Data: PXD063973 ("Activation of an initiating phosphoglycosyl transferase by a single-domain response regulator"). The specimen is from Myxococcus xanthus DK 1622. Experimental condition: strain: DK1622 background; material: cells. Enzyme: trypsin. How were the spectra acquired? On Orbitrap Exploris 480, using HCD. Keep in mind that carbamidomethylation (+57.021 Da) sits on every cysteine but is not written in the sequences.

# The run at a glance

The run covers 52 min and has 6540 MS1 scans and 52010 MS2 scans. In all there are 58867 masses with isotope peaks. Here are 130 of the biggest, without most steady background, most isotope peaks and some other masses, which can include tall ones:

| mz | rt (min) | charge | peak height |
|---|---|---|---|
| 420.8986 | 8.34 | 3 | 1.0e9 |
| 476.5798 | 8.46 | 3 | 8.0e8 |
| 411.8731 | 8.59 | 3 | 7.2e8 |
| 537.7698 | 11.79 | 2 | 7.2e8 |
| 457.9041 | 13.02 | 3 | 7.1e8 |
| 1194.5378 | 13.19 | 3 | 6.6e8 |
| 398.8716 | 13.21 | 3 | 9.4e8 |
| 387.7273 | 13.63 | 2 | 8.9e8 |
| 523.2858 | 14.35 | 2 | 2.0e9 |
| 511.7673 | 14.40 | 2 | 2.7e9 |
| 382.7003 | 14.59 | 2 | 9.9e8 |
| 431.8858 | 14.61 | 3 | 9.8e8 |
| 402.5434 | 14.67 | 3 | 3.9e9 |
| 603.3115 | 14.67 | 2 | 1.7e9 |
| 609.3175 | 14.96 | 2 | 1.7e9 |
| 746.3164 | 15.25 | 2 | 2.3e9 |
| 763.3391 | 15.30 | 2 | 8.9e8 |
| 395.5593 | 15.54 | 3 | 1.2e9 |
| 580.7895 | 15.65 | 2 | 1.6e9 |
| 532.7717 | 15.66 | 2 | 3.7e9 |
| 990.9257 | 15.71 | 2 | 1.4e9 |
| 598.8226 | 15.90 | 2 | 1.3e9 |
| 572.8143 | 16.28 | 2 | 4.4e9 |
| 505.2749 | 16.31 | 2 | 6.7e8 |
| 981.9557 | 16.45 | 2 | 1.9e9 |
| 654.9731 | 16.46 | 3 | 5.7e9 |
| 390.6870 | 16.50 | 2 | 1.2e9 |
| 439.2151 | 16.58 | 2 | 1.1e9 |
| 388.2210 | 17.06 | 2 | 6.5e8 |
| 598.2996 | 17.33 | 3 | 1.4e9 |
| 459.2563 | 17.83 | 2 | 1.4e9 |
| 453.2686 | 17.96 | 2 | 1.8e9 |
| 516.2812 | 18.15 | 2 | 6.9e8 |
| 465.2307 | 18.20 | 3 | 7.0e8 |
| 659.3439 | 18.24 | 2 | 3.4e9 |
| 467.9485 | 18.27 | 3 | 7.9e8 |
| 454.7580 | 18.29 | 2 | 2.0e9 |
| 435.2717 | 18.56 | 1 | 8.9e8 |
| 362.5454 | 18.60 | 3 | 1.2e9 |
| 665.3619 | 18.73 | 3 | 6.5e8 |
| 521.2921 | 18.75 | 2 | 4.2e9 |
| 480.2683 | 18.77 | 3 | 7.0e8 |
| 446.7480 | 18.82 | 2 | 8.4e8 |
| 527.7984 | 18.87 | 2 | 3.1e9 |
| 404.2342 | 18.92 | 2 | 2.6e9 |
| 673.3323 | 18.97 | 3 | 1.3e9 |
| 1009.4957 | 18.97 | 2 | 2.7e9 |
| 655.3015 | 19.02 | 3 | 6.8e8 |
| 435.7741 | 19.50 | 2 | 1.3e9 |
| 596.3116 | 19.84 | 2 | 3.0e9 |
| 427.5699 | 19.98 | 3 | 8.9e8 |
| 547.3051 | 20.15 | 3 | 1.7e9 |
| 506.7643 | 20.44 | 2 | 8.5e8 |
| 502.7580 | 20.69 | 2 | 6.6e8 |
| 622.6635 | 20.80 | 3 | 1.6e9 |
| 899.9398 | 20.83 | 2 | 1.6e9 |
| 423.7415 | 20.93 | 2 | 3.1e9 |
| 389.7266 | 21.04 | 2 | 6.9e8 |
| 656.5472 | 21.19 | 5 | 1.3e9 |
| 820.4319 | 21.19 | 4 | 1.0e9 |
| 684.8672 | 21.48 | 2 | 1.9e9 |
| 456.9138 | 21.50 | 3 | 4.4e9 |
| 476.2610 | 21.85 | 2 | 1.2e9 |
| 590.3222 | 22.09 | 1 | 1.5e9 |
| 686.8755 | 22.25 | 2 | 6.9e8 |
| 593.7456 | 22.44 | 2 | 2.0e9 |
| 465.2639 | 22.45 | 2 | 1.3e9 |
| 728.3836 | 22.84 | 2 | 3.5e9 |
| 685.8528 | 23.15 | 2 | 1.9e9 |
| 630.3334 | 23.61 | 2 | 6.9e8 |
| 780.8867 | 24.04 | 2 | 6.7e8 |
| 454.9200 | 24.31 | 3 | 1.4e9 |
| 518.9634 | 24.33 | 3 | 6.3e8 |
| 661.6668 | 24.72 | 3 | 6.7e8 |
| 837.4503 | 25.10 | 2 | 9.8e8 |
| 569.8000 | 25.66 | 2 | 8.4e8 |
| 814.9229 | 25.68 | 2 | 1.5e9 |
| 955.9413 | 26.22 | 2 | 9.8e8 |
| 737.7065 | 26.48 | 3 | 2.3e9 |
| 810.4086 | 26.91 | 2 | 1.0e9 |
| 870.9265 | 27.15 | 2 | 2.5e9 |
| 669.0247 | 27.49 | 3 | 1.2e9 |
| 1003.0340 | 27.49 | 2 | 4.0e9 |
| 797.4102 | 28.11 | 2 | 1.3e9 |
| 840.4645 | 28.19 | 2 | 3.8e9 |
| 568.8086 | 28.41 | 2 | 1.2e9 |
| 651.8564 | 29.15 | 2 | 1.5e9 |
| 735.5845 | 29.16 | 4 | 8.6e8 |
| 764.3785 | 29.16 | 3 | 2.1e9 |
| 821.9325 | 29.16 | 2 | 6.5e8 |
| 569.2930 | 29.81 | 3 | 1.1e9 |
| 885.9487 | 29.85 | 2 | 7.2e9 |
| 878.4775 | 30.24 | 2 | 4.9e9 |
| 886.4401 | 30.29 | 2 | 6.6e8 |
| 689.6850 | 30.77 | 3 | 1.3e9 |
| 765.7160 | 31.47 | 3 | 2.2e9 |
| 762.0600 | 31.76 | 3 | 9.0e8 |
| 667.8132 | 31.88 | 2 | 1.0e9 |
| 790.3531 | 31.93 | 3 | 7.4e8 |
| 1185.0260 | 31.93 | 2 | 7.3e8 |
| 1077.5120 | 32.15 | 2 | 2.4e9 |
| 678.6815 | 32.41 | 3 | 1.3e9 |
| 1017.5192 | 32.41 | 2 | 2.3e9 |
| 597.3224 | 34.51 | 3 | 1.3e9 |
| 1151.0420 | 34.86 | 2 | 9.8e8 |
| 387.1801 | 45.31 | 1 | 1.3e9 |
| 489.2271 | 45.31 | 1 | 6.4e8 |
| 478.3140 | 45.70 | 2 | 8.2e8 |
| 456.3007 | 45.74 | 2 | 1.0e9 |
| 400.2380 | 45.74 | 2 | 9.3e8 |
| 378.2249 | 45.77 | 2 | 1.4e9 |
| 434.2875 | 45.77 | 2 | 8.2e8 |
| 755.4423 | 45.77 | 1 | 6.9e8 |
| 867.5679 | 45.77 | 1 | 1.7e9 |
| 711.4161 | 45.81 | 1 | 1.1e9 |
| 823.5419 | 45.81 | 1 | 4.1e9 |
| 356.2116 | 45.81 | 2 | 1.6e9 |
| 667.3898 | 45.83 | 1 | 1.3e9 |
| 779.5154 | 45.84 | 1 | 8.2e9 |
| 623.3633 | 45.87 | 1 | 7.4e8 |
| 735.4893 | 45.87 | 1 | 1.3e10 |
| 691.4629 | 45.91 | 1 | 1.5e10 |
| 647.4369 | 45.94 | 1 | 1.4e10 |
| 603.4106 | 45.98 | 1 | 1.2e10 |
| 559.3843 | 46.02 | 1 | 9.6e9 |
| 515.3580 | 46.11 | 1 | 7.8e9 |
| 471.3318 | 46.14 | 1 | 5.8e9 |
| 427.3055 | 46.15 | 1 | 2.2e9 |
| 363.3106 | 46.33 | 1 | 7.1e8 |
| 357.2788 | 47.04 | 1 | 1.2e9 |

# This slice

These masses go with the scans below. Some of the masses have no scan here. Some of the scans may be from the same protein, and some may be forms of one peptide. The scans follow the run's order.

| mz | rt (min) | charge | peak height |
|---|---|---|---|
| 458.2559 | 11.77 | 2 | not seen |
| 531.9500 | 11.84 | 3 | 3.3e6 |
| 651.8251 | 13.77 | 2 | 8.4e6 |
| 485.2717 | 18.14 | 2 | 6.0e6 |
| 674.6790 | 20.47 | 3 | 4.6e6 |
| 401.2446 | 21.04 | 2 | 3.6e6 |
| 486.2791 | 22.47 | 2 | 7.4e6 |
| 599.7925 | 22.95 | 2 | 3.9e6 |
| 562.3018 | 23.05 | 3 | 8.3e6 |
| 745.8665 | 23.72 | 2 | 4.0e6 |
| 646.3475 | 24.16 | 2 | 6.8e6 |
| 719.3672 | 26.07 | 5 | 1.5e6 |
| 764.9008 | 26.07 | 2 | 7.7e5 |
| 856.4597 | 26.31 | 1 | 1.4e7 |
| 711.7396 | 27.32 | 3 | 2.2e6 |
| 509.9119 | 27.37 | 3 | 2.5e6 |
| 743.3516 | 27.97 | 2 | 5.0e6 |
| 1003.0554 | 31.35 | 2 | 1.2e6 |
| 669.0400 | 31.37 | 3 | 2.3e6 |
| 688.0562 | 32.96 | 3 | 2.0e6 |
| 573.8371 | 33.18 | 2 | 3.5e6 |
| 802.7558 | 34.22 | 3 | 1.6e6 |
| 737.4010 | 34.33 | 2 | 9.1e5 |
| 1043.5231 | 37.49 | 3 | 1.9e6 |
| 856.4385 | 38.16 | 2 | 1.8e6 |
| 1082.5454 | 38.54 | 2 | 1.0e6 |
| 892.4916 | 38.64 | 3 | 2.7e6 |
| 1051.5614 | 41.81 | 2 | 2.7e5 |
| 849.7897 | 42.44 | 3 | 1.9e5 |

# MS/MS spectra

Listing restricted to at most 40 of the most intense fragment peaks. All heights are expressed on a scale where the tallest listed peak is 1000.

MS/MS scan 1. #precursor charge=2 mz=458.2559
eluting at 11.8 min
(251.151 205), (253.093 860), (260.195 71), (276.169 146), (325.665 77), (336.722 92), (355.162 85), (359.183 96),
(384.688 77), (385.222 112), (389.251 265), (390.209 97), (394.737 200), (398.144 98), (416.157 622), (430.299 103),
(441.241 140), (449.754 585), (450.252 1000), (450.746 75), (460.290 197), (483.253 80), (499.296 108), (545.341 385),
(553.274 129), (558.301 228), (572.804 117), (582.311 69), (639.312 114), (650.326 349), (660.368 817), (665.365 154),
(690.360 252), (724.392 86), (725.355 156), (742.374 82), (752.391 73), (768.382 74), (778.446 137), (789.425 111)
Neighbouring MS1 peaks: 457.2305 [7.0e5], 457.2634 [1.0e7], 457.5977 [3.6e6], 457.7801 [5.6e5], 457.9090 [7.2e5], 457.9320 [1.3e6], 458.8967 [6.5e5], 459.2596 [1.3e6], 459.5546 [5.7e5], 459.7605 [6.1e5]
Peak annotations: 665.365 (y5), 778.446 (y6), 251.151 (b2)
Ranking: {"HLLQNYK": "90%"}
Protein: Acetylornithine aminotransferase (argD, P59318)

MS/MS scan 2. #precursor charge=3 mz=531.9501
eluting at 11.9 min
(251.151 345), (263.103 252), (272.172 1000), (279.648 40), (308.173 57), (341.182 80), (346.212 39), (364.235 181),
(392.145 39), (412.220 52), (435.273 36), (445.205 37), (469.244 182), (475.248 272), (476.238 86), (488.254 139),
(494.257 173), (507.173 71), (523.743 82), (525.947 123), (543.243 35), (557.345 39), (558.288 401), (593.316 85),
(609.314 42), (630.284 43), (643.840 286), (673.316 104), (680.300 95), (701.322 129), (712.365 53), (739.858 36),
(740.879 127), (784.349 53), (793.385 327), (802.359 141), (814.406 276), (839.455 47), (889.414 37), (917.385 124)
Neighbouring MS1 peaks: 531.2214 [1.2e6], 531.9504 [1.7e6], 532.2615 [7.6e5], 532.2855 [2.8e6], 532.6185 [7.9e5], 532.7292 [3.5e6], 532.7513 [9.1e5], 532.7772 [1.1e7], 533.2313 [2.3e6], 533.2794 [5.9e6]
Peak annotations: none
Ranking: none found
Several fragments fit a peptide of similar m/z: FDEDPDKAGA/2 at m/z 532.73, with 263.103 (b2), 392.145 (b3), 507.173 (b4), 558.288 (y6), 673.316 (y7), 802.359 (y8), 917.385 (y9)

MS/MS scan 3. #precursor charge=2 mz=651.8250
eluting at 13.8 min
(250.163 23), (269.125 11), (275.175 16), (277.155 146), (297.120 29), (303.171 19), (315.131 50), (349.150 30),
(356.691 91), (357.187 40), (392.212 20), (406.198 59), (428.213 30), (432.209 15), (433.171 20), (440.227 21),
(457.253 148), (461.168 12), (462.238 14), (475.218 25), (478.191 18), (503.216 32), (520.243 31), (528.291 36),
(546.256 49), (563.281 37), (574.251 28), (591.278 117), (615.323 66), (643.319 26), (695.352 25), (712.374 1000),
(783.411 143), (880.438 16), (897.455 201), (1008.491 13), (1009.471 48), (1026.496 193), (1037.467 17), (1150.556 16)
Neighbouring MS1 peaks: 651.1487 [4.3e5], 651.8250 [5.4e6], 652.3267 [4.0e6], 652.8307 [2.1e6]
Peak annotations: 457.253 (y4), 528.291 (y5), 615.323 (y6), 712.374 (y7), 356.691 (y7 2+), 783.411 (y8), 392.212 (y8 2+), 897.455 (y9), 1026.496 (y10), 277.155 (b2), 406.198 (b3), 520.243 (b4), 591.278 (b5), 440.227 (y4-NH3), 695.352 (y7-NH3), 1008.491 (y10-H2O), 1009.471 (y10-NH3), 503.216 (b4-NH3), 574.251 (b5-NH3), 563.281 (a5), 643.319 (precursor-NH3 2+), 297.120 (internal ENA-H2O), 315.131 (internal ENA), 428.213 (internal LENA)
Ranking: {"YLENAPSAPANR": "99%"}
Protein: Lipoprotein (MXAN_7039, Q1CWS1)

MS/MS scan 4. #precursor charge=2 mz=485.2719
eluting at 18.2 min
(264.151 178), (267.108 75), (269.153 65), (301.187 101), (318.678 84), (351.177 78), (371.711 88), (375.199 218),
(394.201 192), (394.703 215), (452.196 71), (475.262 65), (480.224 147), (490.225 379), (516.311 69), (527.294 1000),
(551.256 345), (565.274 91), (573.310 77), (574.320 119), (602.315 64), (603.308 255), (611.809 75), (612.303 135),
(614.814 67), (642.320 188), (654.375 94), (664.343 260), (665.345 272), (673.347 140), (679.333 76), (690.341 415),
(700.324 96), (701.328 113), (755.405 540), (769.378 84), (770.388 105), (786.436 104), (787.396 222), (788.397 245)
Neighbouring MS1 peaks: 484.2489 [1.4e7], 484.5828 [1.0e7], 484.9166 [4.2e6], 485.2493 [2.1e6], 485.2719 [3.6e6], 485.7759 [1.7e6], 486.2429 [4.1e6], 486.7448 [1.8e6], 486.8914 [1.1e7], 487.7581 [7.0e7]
Peak annotations: 527.294 (y5), 264.151 (y5 2+), 642.320 (y6), 755.405 (y7)
Ranking: {"TILDPASPR": "90%"}
Protein: Lipoprotein (MXAN_7039, Q1CWS1)
Likely interfering peptide: VNHEALPSLDEAR/3 at m/z 484.25, with 351.177 (b3), 375.199 (y3), 480.224 (b4), 490.225 (y4), 551.256 (b5), 603.308 (y5), 664.343 (b6), 690.341 (y6), 787.396 (y7)

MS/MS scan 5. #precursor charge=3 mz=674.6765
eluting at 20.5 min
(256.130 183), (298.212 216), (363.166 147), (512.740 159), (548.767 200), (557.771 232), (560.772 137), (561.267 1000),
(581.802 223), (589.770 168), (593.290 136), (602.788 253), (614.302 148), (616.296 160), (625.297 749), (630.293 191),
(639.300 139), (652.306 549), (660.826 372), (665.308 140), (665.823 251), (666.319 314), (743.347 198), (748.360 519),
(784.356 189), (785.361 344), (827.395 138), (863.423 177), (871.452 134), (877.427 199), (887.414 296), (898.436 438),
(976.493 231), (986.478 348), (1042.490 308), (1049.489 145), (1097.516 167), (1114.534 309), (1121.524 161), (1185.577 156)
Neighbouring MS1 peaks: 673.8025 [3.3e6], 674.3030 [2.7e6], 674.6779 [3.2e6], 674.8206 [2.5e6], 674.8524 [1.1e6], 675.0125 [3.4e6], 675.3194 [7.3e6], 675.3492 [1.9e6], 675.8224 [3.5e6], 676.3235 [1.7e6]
Peak annotations: 614.302 (y6), 743.347 (y7), 1042.490 (y10), 748.360 (y14 2+), 827.395 (y16 2+), 898.436 (y18 2+), 298.212 (b3), 363.166 (y7-H2O 2+), 512.740 (y10-H2O 2+), 256.130 (internal GTP)
Ranking: {"ILAAGTPEQVAEVEGSHTGR": "90%"}
Protein: UvrABC system protein A (uvrA, Q1D945)

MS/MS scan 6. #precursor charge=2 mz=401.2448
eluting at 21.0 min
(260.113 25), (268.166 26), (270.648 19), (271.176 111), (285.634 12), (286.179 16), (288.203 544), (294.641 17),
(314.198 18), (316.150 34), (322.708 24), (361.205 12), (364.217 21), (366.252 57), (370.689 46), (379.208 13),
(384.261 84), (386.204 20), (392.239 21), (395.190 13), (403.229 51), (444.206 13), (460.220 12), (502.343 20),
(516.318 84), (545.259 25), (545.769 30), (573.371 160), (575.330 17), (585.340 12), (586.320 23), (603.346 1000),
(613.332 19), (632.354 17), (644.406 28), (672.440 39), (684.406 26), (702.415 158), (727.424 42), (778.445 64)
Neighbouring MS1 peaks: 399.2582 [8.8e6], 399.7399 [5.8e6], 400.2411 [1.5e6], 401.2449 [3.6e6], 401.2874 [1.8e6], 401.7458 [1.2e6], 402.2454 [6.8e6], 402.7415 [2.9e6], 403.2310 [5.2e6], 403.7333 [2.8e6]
Peak annotations: 288.203 (y2), 403.229 (y3), 516.318 (y4), 603.346 (y5), 702.415 (y6), 286.179 (b3), 271.176 (y2-NH3), 386.204 (y3-NH3), 585.340 (y5-H2O), 586.320 (y5-NH3), 684.406 (y6-H2O), 268.166 (b3-H2O), 392.239 (precursor-H2O 2+), 316.150 (internal SID)
Ranking: {"VVSIDLR": "99%"}
Protein: 7-cyano-7-deazaguanine synthase (queC, Q1CYI2)

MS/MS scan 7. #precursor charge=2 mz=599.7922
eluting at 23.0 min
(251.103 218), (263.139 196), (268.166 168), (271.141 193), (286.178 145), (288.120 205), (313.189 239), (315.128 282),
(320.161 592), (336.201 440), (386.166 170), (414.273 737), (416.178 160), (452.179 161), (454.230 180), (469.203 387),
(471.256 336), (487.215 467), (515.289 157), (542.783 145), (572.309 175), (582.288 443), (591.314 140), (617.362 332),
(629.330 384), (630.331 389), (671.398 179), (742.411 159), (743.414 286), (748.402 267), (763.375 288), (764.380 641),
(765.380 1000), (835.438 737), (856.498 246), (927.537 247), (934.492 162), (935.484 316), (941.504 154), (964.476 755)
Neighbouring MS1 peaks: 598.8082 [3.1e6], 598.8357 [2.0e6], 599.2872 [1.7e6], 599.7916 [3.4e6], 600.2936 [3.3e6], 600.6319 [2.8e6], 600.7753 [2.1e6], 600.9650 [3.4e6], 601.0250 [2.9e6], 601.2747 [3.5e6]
Peak annotations: 617.362 (y6), 748.402 (y7), 835.438 (y8), 964.476 (y9), 414.273 (y4-H2O), 268.166 (internal LAT-H2O), 286.178 (internal LAT)
Ranking: {"SFESMANLATK": "90%"}
Protein: 7-cyano-7-deazaguanine synthase (queC, Q1CYI2)

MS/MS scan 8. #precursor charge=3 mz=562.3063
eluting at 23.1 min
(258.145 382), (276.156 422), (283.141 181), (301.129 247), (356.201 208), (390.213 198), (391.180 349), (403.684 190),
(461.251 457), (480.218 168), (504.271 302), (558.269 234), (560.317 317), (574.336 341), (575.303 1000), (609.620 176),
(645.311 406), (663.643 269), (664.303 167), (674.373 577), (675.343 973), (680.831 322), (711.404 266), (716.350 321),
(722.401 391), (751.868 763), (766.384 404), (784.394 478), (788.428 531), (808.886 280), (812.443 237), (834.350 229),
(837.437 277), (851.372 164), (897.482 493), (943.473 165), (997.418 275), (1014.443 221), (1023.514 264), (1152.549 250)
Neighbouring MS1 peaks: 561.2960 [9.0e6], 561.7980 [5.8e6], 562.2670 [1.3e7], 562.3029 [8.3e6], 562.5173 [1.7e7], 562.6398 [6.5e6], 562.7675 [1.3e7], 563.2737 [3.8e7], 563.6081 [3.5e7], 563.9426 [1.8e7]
Peak annotations: 560.317 (y5), 675.343 (y6), 788.428 (y7), 784.394 (b8), 897.482 (b9), 766.384 (b8-H2O), 258.145 (internal GSL)
Ranking: {"RGPIDTGSLLDANTVR": "90%"}
Protein: Lipoprotein (MXAN_7039, Q1CWS1)
Likely interfering peptide: ANAAAHEWYVAIDEK/3 at m/z 563.27, with 276.156 (y2), 391.180 (y3), 504.271 (y4), 575.303 (y5), 674.373 (y6), 837.437 (y7), 1014.443 (b9), 1023.514 (y8)

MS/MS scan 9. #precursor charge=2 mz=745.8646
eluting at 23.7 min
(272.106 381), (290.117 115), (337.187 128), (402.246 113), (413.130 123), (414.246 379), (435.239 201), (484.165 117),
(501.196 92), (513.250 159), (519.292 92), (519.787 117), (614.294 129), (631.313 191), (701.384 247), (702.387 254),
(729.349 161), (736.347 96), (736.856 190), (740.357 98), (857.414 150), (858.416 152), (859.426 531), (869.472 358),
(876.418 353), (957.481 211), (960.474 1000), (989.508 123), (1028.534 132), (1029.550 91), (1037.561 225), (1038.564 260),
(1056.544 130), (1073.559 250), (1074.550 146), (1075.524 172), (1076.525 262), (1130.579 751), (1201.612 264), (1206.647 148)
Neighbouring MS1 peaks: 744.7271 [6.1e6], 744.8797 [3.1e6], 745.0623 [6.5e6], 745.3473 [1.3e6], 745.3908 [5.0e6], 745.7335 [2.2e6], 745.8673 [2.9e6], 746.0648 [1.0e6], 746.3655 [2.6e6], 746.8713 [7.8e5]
Peak annotations: 402.246 (y4), 631.313 (y6), 859.426 (y8), 960.474 (y9), 1073.559 (y10), 1130.579 (y11), 1201.612 (y12), 290.117 (b3), 272.106 (b3-H2O), 513.250 (b6-H2O), 614.294 (b7-H2O), 736.856 (precursor-H2O 2+)
Ranking: {"GTMAGLTLDNDAVGR": "99%"}
Protein: Lipoprotein (MXAN_7039, Q1CWS1)

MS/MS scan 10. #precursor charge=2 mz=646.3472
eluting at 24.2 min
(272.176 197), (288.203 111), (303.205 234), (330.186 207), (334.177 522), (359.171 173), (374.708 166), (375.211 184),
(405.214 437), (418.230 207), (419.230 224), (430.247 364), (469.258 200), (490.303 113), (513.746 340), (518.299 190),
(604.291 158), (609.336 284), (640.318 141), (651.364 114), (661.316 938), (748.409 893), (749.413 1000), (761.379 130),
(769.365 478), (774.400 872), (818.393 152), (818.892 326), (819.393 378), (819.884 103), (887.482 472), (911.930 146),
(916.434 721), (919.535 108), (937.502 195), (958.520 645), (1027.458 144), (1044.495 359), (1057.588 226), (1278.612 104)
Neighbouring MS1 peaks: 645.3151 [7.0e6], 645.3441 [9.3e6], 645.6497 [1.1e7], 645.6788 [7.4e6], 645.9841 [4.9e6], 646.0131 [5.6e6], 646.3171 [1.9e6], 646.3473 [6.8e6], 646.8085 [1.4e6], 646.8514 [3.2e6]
Peak annotations: 303.205 (y3), 418.230 (y4), 604.291 (y6), 661.316 (y7), 774.400 (y8), 887.482 (y9), 958.520 (y10), 1057.588 (y11), 334.177 (b3), 405.214 (b4), 518.299 (b5), 490.303 (a5)
Ranking: {"YAVAIIGGEN[+0.9840]GVK": "98%"}
Protein: Lipoprotein (MXAN_7039, Q1CWS1)

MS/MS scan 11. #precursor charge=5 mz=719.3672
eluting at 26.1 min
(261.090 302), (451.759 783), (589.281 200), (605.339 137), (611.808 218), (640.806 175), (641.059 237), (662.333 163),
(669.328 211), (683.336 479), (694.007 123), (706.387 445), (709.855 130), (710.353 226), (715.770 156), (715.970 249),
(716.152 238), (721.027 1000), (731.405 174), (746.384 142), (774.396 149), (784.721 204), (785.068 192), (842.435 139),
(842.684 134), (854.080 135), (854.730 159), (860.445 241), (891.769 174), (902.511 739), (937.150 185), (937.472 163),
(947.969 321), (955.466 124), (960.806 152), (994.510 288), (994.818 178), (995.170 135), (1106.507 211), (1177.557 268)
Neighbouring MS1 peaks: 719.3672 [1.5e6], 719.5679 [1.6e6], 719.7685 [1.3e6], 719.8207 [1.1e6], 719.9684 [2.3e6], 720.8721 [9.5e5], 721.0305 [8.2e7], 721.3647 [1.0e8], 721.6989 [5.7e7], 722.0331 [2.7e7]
Peak annotations: 605.339 (y5), 706.387 (y6), 902.511 (y8), 451.759 (y8 2+), 784.721 (y21 3+), 860.445 (b17-H2O 2+), 715.770 (precursor-H2O 5+), 715.970 (precursor-NH3 5+)
Ranking: {"QVGGSALTADIEVPKDRPSDEMSHGIPVTYVPAR": "60%", "another sequence or form": "40%"}
Protein: 7-cyano-7-deazaguanine synthase (queC, Q1CYI2), if the peptide is right

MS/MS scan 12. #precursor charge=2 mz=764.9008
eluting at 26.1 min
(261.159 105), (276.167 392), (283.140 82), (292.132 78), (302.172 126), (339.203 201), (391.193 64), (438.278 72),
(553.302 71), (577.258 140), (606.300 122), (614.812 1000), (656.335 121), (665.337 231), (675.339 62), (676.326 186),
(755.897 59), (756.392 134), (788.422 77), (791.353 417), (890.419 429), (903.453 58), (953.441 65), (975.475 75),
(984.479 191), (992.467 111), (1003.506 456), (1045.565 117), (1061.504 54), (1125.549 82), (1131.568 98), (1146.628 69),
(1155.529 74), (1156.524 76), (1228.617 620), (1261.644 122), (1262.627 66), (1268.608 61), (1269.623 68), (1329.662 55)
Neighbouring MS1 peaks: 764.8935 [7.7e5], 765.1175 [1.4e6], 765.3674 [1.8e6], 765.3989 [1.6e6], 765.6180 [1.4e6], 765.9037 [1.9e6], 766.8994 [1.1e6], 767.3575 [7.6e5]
Peak annotations: 675.339 (y6), 788.422 (y7), 1045.565 (y10), 1146.628 (y11), 1261.644 (y12), 755.897 (precursor-H2O 2+), 756.392 (precursor-NH3 2+)
Ranking: {"GPIDTGSLLDANTVR": "90%"}
Protein: Lipoprotein (MXAN_7039, Q1CWS1)

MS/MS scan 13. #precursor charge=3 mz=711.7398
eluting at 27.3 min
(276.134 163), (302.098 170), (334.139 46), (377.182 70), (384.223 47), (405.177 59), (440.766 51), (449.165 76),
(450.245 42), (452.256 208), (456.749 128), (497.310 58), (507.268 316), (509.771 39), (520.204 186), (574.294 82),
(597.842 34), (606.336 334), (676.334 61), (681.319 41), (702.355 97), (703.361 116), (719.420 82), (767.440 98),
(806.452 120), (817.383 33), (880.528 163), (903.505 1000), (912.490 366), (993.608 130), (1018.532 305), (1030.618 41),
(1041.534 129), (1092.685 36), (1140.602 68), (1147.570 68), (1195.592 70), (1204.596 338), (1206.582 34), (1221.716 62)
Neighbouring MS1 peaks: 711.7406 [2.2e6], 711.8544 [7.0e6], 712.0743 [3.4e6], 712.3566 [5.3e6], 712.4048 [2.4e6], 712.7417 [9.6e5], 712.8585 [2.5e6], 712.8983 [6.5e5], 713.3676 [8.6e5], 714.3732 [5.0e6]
Peak annotations: 574.294 (y6), 702.355 (y7), 912.490 (y9), 456.749 (y9 2+), 1041.534 (y10), 1140.602 (y11), 767.440 (b9), 384.223 (b9 2+), 880.528 (b10), 440.766 (b10 2+), 993.608 (b11), 497.310 (b11 2+), 1092.685 (b12), 1221.716 (b13)
Ranking: {"KAVGPATAAILVEPIQGEGGVR": "90%"}
Protein: Acetylornithine aminotransferase (argD, P59318)
Likely interfering peptide: AFGEDPSIVGGFAR/2 at m/z 711.86, with 276.134 (b3), 405.177 (b4), 450.245 (y4), 507.268 (y5), 520.204 (b5), 606.336 (y6), 719.420 (y7), 806.452 (y8), 903.505 (y9), 1018.532 (y10), 1147.570 (y11), 1204.596 (y12)

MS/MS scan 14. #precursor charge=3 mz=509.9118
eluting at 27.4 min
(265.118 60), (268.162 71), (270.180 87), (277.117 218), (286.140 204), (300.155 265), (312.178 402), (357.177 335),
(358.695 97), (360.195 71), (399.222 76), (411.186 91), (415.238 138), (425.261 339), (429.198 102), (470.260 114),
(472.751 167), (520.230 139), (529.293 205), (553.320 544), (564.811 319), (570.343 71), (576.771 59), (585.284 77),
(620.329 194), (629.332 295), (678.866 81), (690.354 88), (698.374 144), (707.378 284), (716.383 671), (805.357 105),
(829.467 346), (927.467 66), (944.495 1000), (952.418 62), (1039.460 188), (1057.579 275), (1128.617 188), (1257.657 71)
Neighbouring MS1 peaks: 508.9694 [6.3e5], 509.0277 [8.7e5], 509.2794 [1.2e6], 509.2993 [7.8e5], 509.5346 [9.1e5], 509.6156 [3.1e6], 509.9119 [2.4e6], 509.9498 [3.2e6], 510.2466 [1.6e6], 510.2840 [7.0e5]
Peak annotations: 805.357 (y7), 952.418 (y8), 1039.460 (y9), 520.230 (y9 2+), 576.771 (y10 2+), 277.117 (b2), 585.284 (y5-H2O)
Ranking: {"FEVISFDSSFHGR": "90%"}
Protein: Acetylornithine aminotransferase (argD, P59318)
Likely interfering peptide: LGVEAIDLYQIHR/3 at m/z 509.62, with 270.180 (b3), 312.178 (y2), 399.222 (b4), 425.261 (y3), 470.260 (b5), 553.320 (y4), 716.383 (y5), 829.467 (y6), 944.495 (y7), 1057.579 (y8), 1128.617 (y9), 1257.657 (y10)

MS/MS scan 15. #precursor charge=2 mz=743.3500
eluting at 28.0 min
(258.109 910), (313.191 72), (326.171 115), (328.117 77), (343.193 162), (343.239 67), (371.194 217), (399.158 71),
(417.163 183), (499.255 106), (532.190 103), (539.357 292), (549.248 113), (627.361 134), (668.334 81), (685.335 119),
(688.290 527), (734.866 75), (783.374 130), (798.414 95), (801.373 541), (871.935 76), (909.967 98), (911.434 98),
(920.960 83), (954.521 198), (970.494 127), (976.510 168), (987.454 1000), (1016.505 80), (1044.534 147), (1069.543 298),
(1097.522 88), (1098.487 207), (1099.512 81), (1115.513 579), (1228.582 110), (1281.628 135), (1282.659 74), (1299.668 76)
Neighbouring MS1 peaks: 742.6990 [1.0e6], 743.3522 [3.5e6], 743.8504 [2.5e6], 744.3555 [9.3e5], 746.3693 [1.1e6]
Peak annotations: 417.163 (y4), 532.190 (y5), 688.290 (y6), 801.373 (y7), 987.454 (y8), 1115.513 (y9), 1228.582 (y10), 258.109 (b3), 371.194 (b4), 499.255 (b5), 685.335 (b6), 798.414 (b7), 954.521 (b8), 1069.543 (b9), 1281.628 (b11), 399.158 (y4-H2O), 783.374 (y7-H2O), 1098.487 (y9-NH3), 549.248 (y9-H2O 2+)
Ranking: {"GEALQWLRDPDAD": "99%"}
Protein: STAS/SEC14 domain-containing protein (MXAN_6351, Q1CYP8)

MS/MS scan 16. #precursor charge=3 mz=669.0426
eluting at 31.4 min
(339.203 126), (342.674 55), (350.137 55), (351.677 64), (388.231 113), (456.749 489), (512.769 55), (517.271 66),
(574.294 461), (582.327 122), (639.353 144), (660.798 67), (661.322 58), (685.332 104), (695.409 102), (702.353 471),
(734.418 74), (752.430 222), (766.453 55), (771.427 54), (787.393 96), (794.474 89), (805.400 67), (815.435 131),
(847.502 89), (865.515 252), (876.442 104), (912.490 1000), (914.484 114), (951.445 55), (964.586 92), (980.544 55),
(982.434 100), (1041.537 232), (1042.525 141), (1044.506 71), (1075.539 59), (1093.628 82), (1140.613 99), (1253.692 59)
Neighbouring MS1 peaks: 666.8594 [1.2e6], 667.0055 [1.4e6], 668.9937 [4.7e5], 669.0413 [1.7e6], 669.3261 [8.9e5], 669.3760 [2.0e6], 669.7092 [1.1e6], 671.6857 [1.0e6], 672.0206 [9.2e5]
Against scan 13, the neutral mass is about 128.09 Da lighter. Recurring here: scan 13's y6, y7, y9, y9 2+, y10 and y11. Shifted by that mass: that scan's b9 to 639.353 (b8 here), b10 to 752.430 (b9 here), b11 to 865.515 (b10 here), b12 to 964.586 (b11 here), b13 to 1093.628 (b12 here).
Peak annotations: 388.231 (y4), 517.271 (y5), 574.294 (y6), 702.353 (y7), 351.677 (y7 2+), 815.435 (y8), 912.490 (y9), 456.749 (y9 2+), 1041.537 (y10), 1140.613 (y11), 1253.692 (y12), 639.353 (b8), 752.430 (b9), 865.515 (b10), 964.586 (b11), 1093.628 (b12), 685.332 (y7-NH3), 342.674 (y7-H2O 2+), 734.418 (b9-H2O), 847.502 (b10-H2O), 339.203 (internal PIQ)
Ranking: {"AVGPATAAILVEPIQGEGGVR": "99%"}
Protein: Acetylornithine aminotransferase (argD, P59318)

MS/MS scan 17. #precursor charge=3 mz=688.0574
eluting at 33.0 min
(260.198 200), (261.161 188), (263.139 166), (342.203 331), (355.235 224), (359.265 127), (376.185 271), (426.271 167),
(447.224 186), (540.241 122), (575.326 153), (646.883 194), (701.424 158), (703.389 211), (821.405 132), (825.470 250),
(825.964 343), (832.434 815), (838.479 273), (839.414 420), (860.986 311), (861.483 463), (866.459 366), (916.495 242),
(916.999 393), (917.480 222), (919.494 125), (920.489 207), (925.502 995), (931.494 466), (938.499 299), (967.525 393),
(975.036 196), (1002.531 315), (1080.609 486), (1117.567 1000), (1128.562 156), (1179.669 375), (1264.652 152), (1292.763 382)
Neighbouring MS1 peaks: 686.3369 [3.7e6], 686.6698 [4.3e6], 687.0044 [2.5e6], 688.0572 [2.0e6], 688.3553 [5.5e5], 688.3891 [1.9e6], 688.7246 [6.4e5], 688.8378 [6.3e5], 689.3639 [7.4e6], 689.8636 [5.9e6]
Peak annotations: 260.198 (y2), 359.265 (y3), 701.424 (y6), 838.479 (y7), 967.525 (y8), 1080.609 (y9), 1179.669 (y10), 1292.763 (y11), 646.883 (y11 2+), 825.470 (y15 2+), 860.986 (y16 2+), 925.502 (y17 2+), 975.036 (y18 2+), 342.203 (b3), 916.495 (y17-H2O 2+), 916.999 (y17-NH3 2+), 866.459 (b9-NH3), 861.483 (y16 2+ M+1)
Ranking: {"LVEAGNSVLVIEHNLDVIK": "99%"}
Protein: UvrABC system protein A (uvrA, Q1D945)

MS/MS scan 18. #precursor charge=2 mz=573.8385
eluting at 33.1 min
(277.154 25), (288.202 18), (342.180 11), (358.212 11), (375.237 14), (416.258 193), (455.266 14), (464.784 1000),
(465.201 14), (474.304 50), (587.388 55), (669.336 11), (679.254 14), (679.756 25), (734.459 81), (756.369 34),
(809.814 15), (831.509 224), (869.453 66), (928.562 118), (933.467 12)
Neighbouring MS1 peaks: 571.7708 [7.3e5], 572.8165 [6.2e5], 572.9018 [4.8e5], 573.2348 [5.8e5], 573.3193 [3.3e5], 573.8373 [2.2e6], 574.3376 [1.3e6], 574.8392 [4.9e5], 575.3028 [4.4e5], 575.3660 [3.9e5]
Peak annotations: 375.237 (y3), 474.304 (y4), 587.388 (y5), 734.459 (y6), 831.509 (y7), 416.258 (y7 2+), 928.562 (y8), 464.784 (y8 2+), 358.212 (y3-NH3), 342.180 (internal PPF), 455.266 (internal PPFI)
Ranking: {"FAPPFIVTVR": "99%"}
Protein: Acetylornithine aminotransferase (argD, P59318)

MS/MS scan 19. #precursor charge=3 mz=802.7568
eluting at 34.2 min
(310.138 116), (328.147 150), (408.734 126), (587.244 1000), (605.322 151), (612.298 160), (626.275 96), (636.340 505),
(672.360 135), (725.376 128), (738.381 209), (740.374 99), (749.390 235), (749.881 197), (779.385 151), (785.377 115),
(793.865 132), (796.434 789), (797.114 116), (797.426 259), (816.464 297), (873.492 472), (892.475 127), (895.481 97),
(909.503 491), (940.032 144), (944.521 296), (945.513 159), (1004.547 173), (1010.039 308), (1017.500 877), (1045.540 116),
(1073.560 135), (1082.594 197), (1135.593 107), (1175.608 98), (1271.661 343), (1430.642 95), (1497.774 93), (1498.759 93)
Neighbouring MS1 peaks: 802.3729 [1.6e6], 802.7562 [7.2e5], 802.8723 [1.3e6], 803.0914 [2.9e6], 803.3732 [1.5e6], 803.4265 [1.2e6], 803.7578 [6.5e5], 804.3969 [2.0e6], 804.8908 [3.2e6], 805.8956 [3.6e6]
Peak annotations: 816.464 (y7), 408.734 (y7 2+), 873.492 (y8), 944.521 (y9), 1073.560 (y10), 1271.661 (y12), 636.340 (y12 2+), 1497.774 (y14), 749.390 (y14 2+), 612.298 (b6), 725.376 (b7), 796.434 (b8), 909.503 (b9), 1135.593 (b11), 740.374 (y14-H2O 2+), 797.426 (y15-NH3 2+), 945.513 (y18-H2O 2+), 779.385 (b8-NH3), 892.475 (b9-NH3), 310.138 (internal PET-H2O), 328.147 (internal PET)
Ranking: {"NPETGLLALPEPTEAGPAQM[+15.9949]LIK": "90%"}
Protein: Lipoprotein (MXAN_7039, Q1CWS1)

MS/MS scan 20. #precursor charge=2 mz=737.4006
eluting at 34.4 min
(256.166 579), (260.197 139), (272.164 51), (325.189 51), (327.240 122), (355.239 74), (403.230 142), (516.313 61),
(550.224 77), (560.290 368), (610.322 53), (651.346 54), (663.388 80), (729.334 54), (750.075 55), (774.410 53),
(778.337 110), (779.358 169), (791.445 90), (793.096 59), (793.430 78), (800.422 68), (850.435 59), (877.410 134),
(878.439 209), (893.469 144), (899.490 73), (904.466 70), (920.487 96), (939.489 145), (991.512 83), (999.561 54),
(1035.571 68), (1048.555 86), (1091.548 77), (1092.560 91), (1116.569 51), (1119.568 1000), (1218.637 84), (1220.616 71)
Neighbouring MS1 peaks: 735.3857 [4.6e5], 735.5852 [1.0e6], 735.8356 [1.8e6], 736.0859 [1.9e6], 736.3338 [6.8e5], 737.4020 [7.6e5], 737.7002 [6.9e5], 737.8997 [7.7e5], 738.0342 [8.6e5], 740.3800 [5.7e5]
Peak annotations: 651.346 (y5), 893.469 (y7), 1119.568 (y9), 560.290 (y9 2+), 1218.637 (y10), 256.166 (b3)
Ranking: {"VGVVPEELSLFER": "90%"}
Protein: ABC transporter, ATP-binding protein (MXAN_1377, Q1DCI9)

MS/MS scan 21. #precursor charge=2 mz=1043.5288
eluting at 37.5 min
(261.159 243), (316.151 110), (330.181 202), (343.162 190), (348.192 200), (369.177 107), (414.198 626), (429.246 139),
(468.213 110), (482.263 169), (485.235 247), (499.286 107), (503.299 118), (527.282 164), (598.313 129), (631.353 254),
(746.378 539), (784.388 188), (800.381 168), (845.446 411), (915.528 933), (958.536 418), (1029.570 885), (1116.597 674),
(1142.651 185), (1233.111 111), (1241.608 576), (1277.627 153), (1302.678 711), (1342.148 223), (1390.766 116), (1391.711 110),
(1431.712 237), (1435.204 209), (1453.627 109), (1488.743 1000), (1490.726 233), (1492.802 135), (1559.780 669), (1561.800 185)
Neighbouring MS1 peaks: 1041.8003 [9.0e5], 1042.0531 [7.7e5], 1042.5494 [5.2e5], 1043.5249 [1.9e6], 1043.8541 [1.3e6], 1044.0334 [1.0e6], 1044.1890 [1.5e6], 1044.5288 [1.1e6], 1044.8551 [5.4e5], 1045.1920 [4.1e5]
Peak annotations: 503.299 (y4), 631.353 (y5), 746.378 (y6), 845.446 (y7), 958.536 (y8), 1029.570 (y9), 1116.597 (y10), 1302.678 (y11), 1431.712 (y12), 1488.743 (y13), 1559.780 (y14), 414.198 (b4), 527.282 (b5), 598.313 (b6), 784.388 (b8), 1241.608 (b12), 499.286 (a5), 343.162 (internal IND)
Ranking: {"AINDLAGEWSALVDQSQLR": "99%"}
Protein: STAS/SEC14 domain-containing protein (MXAN_6351, Q1CYP8)
Likely interfering peptide: LFSVEAPDADDSKDFTTFLNPTSLQTLR/3 at m/z 1043.52, with 261.159 (b2), 348.192 (b3), 915.528 (y8), 1142.651 (y10), 1390.766 (y12)

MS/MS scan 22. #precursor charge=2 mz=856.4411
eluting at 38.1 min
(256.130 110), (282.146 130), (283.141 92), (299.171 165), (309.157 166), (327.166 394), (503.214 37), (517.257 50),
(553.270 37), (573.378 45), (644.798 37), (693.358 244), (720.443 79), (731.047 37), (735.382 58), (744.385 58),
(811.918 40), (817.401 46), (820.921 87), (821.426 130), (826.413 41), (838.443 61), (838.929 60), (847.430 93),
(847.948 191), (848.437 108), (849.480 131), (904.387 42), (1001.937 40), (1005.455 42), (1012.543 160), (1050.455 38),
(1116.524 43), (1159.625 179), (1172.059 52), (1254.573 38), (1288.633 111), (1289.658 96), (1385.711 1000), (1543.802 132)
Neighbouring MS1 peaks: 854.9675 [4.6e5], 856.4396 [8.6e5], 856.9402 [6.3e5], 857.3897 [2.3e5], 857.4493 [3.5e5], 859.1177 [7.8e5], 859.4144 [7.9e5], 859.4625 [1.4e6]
Peak annotations: 573.378 (y5), 720.443 (y6), 849.480 (y7), 1012.543 (y8), 1159.625 (y9), 1288.633 (y10), 1385.711 (y11), 693.358 (y11 2+), 1543.802 (y13), 820.921 (y14 2+), 327.166 (b4), 553.270 (b6), 735.382 (y12-NH3 2+), 811.918 (y14-H2O 2+), 309.157 (b4-H2O), 299.171 (a4), 847.430 (precursor-H2O 2+), 256.130 (internal PGT), 821.426 (y14 2+ M+1)
Ranking: {"APGTPEFYEFITLAR": "99%"}
Protein: Lipoprotein (MXAN_7039, Q1CWS1)

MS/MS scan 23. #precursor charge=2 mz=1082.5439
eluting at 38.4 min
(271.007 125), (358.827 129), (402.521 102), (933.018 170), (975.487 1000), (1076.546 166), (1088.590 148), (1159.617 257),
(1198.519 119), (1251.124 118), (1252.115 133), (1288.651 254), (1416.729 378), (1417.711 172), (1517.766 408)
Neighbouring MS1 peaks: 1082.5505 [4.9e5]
Peak annotations: 975.487 (y8), 1088.590 (y9), 1159.617 (y10), 1288.651 (y11), 1416.729 (y13), 1517.766 (y14), 1076.546 (b11)
Ranking: {"FLSDALTGAEAIPFLNAEER": "90%"}
Protein: Ferritin (MXAN_5416, Q1D1B0)

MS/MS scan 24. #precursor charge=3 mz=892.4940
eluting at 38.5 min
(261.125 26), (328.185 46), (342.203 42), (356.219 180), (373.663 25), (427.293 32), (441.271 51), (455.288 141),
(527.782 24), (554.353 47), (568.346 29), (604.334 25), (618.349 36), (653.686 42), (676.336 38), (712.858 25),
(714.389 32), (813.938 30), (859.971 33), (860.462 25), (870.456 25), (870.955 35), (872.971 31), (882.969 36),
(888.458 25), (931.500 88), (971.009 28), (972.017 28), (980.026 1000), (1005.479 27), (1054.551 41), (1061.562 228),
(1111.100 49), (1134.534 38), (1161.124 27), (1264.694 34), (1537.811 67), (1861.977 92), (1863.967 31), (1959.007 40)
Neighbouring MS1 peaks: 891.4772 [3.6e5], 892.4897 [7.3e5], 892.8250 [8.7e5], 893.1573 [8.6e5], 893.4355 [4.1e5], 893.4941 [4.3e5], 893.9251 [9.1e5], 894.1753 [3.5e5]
Peak annotations: 1264.694 (y11), 1537.811 (y14), 882.969 (y16 2+), 1861.977 (y17), 931.500 (y17 2+), 1959.007 (y18), 980.026 (y18 2+), 1061.562 (y19 2+), 1111.100 (y20 2+), 356.219 (b3), 455.288 (b4), 554.353 (b5), 971.009 (y18-H2O 2+), 427.293 (a4), 261.125 (internal YP), 328.185 (internal EVV), 342.203 (internal LEV), 441.271 (internal LEVV)
Ranking: {"ILEVVYPPQVTTADLAEYLADVKK": "90%"}
Protein: STAS/SEC14 domain-containing protein (MXAN_6351, Q1CYP8)

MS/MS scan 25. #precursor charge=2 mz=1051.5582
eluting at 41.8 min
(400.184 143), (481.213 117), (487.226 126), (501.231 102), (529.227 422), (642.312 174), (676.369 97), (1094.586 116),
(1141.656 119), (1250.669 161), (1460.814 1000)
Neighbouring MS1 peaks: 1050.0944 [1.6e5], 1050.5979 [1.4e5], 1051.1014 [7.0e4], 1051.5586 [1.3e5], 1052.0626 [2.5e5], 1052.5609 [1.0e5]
Peak annotations: 676.369 (y8), 1094.586 (y12), 1250.669 (y14), 1460.814 (y16), 400.184 (b4), 529.227 (b5), 642.312 (b6), 501.231 (a5)
Ranking: {"NVDAEIPLGVFSAITGVSGAGK": "90%"}
Protein: UvrABC system protein A (uvrA, Q1D945)

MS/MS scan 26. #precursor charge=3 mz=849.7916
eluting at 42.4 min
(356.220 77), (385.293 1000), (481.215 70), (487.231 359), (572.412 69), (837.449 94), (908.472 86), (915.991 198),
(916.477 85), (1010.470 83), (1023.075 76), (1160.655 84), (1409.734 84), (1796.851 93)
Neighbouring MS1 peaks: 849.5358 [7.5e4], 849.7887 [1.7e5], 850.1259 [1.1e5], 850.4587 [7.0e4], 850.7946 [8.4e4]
Relative to scan 24, this peptide measures about 128.11 Da lighter. The peaks in common include scan 24's b3. Shifted by that mass, divided by the ion's charge: scan 24's y14 to 1409.734 (y13 here), y18 2+ to 915.991 (y17 2+ here).
Peak annotations: 837.449 (y7), 908.472 (y8), 1409.734 (y13), 915.991 (y17 2+), 356.220 (b3)
Ranking: {"ILEVVYPPQVTTADLAEYLADVK": "60%", "another sequence or form": "40%"}
Protein: STAS/SEC14 domain-containing protein (MXAN_6351, Q1CYP8), if the peptide is right

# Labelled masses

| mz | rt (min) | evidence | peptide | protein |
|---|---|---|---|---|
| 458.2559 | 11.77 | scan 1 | HLLQNYK | argD |
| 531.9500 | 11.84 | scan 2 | unknown | - |
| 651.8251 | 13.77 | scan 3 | YLENAPSAPANR | Lipoprotein (Q1CWS1) |
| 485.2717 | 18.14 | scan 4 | TILDPASPR | Lipoprotein (Q1CWS1) |
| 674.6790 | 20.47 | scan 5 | ILAAGTPEQVAEVEGSHTGR | uvrA |
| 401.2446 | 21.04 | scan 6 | VVSIDLR | queC |
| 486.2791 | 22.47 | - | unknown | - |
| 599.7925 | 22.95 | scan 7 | SFESMANLATK | queC |
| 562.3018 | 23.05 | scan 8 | RGPIDTGSLLDANTVR | Lipoprotein (Q1CWS1) |
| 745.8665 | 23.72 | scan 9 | GTMAGLTLDNDAVGR | Lipoprotein (Q1CWS1) |
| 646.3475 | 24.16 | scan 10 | YAVAIIGGEN[+0.9840]GVK | Lipoprotein (Q1CWS1) |
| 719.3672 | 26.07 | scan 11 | QVGGSALTADIEVPKDRPSDEMSHGIPVTYVPAR (uncertain) | queC, if the peptide is right |
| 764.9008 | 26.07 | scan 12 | GPIDTGSLLDANTVR | Lipoprotein (Q1CWS1) |
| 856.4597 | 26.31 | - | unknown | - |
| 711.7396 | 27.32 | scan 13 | KAVGPATAAILVEPIQGEGGVR | argD |
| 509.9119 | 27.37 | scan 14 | FEVISFDSSFHGR | argD |
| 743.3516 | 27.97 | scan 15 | GEALQWLRDPDAD | STAS/SEC14 domain-containing protein (Q1CYP8) |
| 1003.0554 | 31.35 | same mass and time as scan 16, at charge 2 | AVGPATAAILVEPIQGEGGVR | argD |
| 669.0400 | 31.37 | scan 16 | AVGPATAAILVEPIQGEGGVR | argD |
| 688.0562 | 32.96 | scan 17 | LVEAGNSVLVIEHNLDVIK | uvrA |
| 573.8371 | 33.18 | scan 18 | FAPPFIVTVR | argD |
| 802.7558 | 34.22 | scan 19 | NPETGLLALPEPTEAGPAQM[+15.9949]LIK | Lipoprotein (Q1CWS1) |
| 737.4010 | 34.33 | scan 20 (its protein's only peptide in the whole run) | VGVVPEELSLFER | ABC transporter, ATP-binding protein (Q1DCI9) (rests on one peptide) |
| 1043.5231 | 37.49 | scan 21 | AINDLAGEWSALVDQSQLR | STAS/SEC14 domain-containing protein (Q1CYP8) |
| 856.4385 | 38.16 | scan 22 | APGTPEFYEFITLAR | Lipoprotein (Q1CWS1) |
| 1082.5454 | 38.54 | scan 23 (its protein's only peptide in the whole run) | FLSDALTGAEAIPFLNAEER | Ferritin (Q1D1B0) (rests on one peptide) |
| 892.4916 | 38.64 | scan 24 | ILEVVYPPQVTTADLAEYLADVKK | STAS/SEC14 domain-containing protein (Q1CYP8) |
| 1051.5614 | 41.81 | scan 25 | NVDAEIPLGVFSAITGVSGAGK | uvrA |
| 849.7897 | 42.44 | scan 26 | ILEVVYPPQVTTADLAEYLADVK (uncertain) | STAS/SEC14 domain-containing protein (Q1CYP8), if the peptide is right |

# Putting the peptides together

- Scans 1, 13, 14, 16 and 18: 5 peptides of Acetylornithine aminotransferase (argD, P59318). These scans cover residues 29-35, 145-157, 194-215 and 389-398 of its 401 residues.
- Scans 3, 4, 8, 9, 10, 12, 19 and 22: 8 peptides of Lipoprotein (MXAN_7039, Q1CWS1). These scans cover residues 174-186, 304-326, 348-363, 551-565, 877-900 and 905-916 of its 1015 residues.
- Scans 5, 17 and 25: 3 peptides of UvrABC system protein A (uvrA, Q1D945). These scans cover residues 628-649, 880-898 and 917-936 of its 966 residues.
- Scans 6 and 7: 2 peptides of 7-cyano-7-deazaguanine synthase (queC, Q1CYI2). These scans cover residues 61-67 and 143-153 of its 230 residues. Scan 11 may belong here too.
- Scans 15, 21 and 24: 3 peptides of STAS/SEC14 domain-containing protein (MXAN_6351, Q1CYP8). These scans cover residues 13-55 and 113-125 of its 125 residues. Scan 26 may belong here too.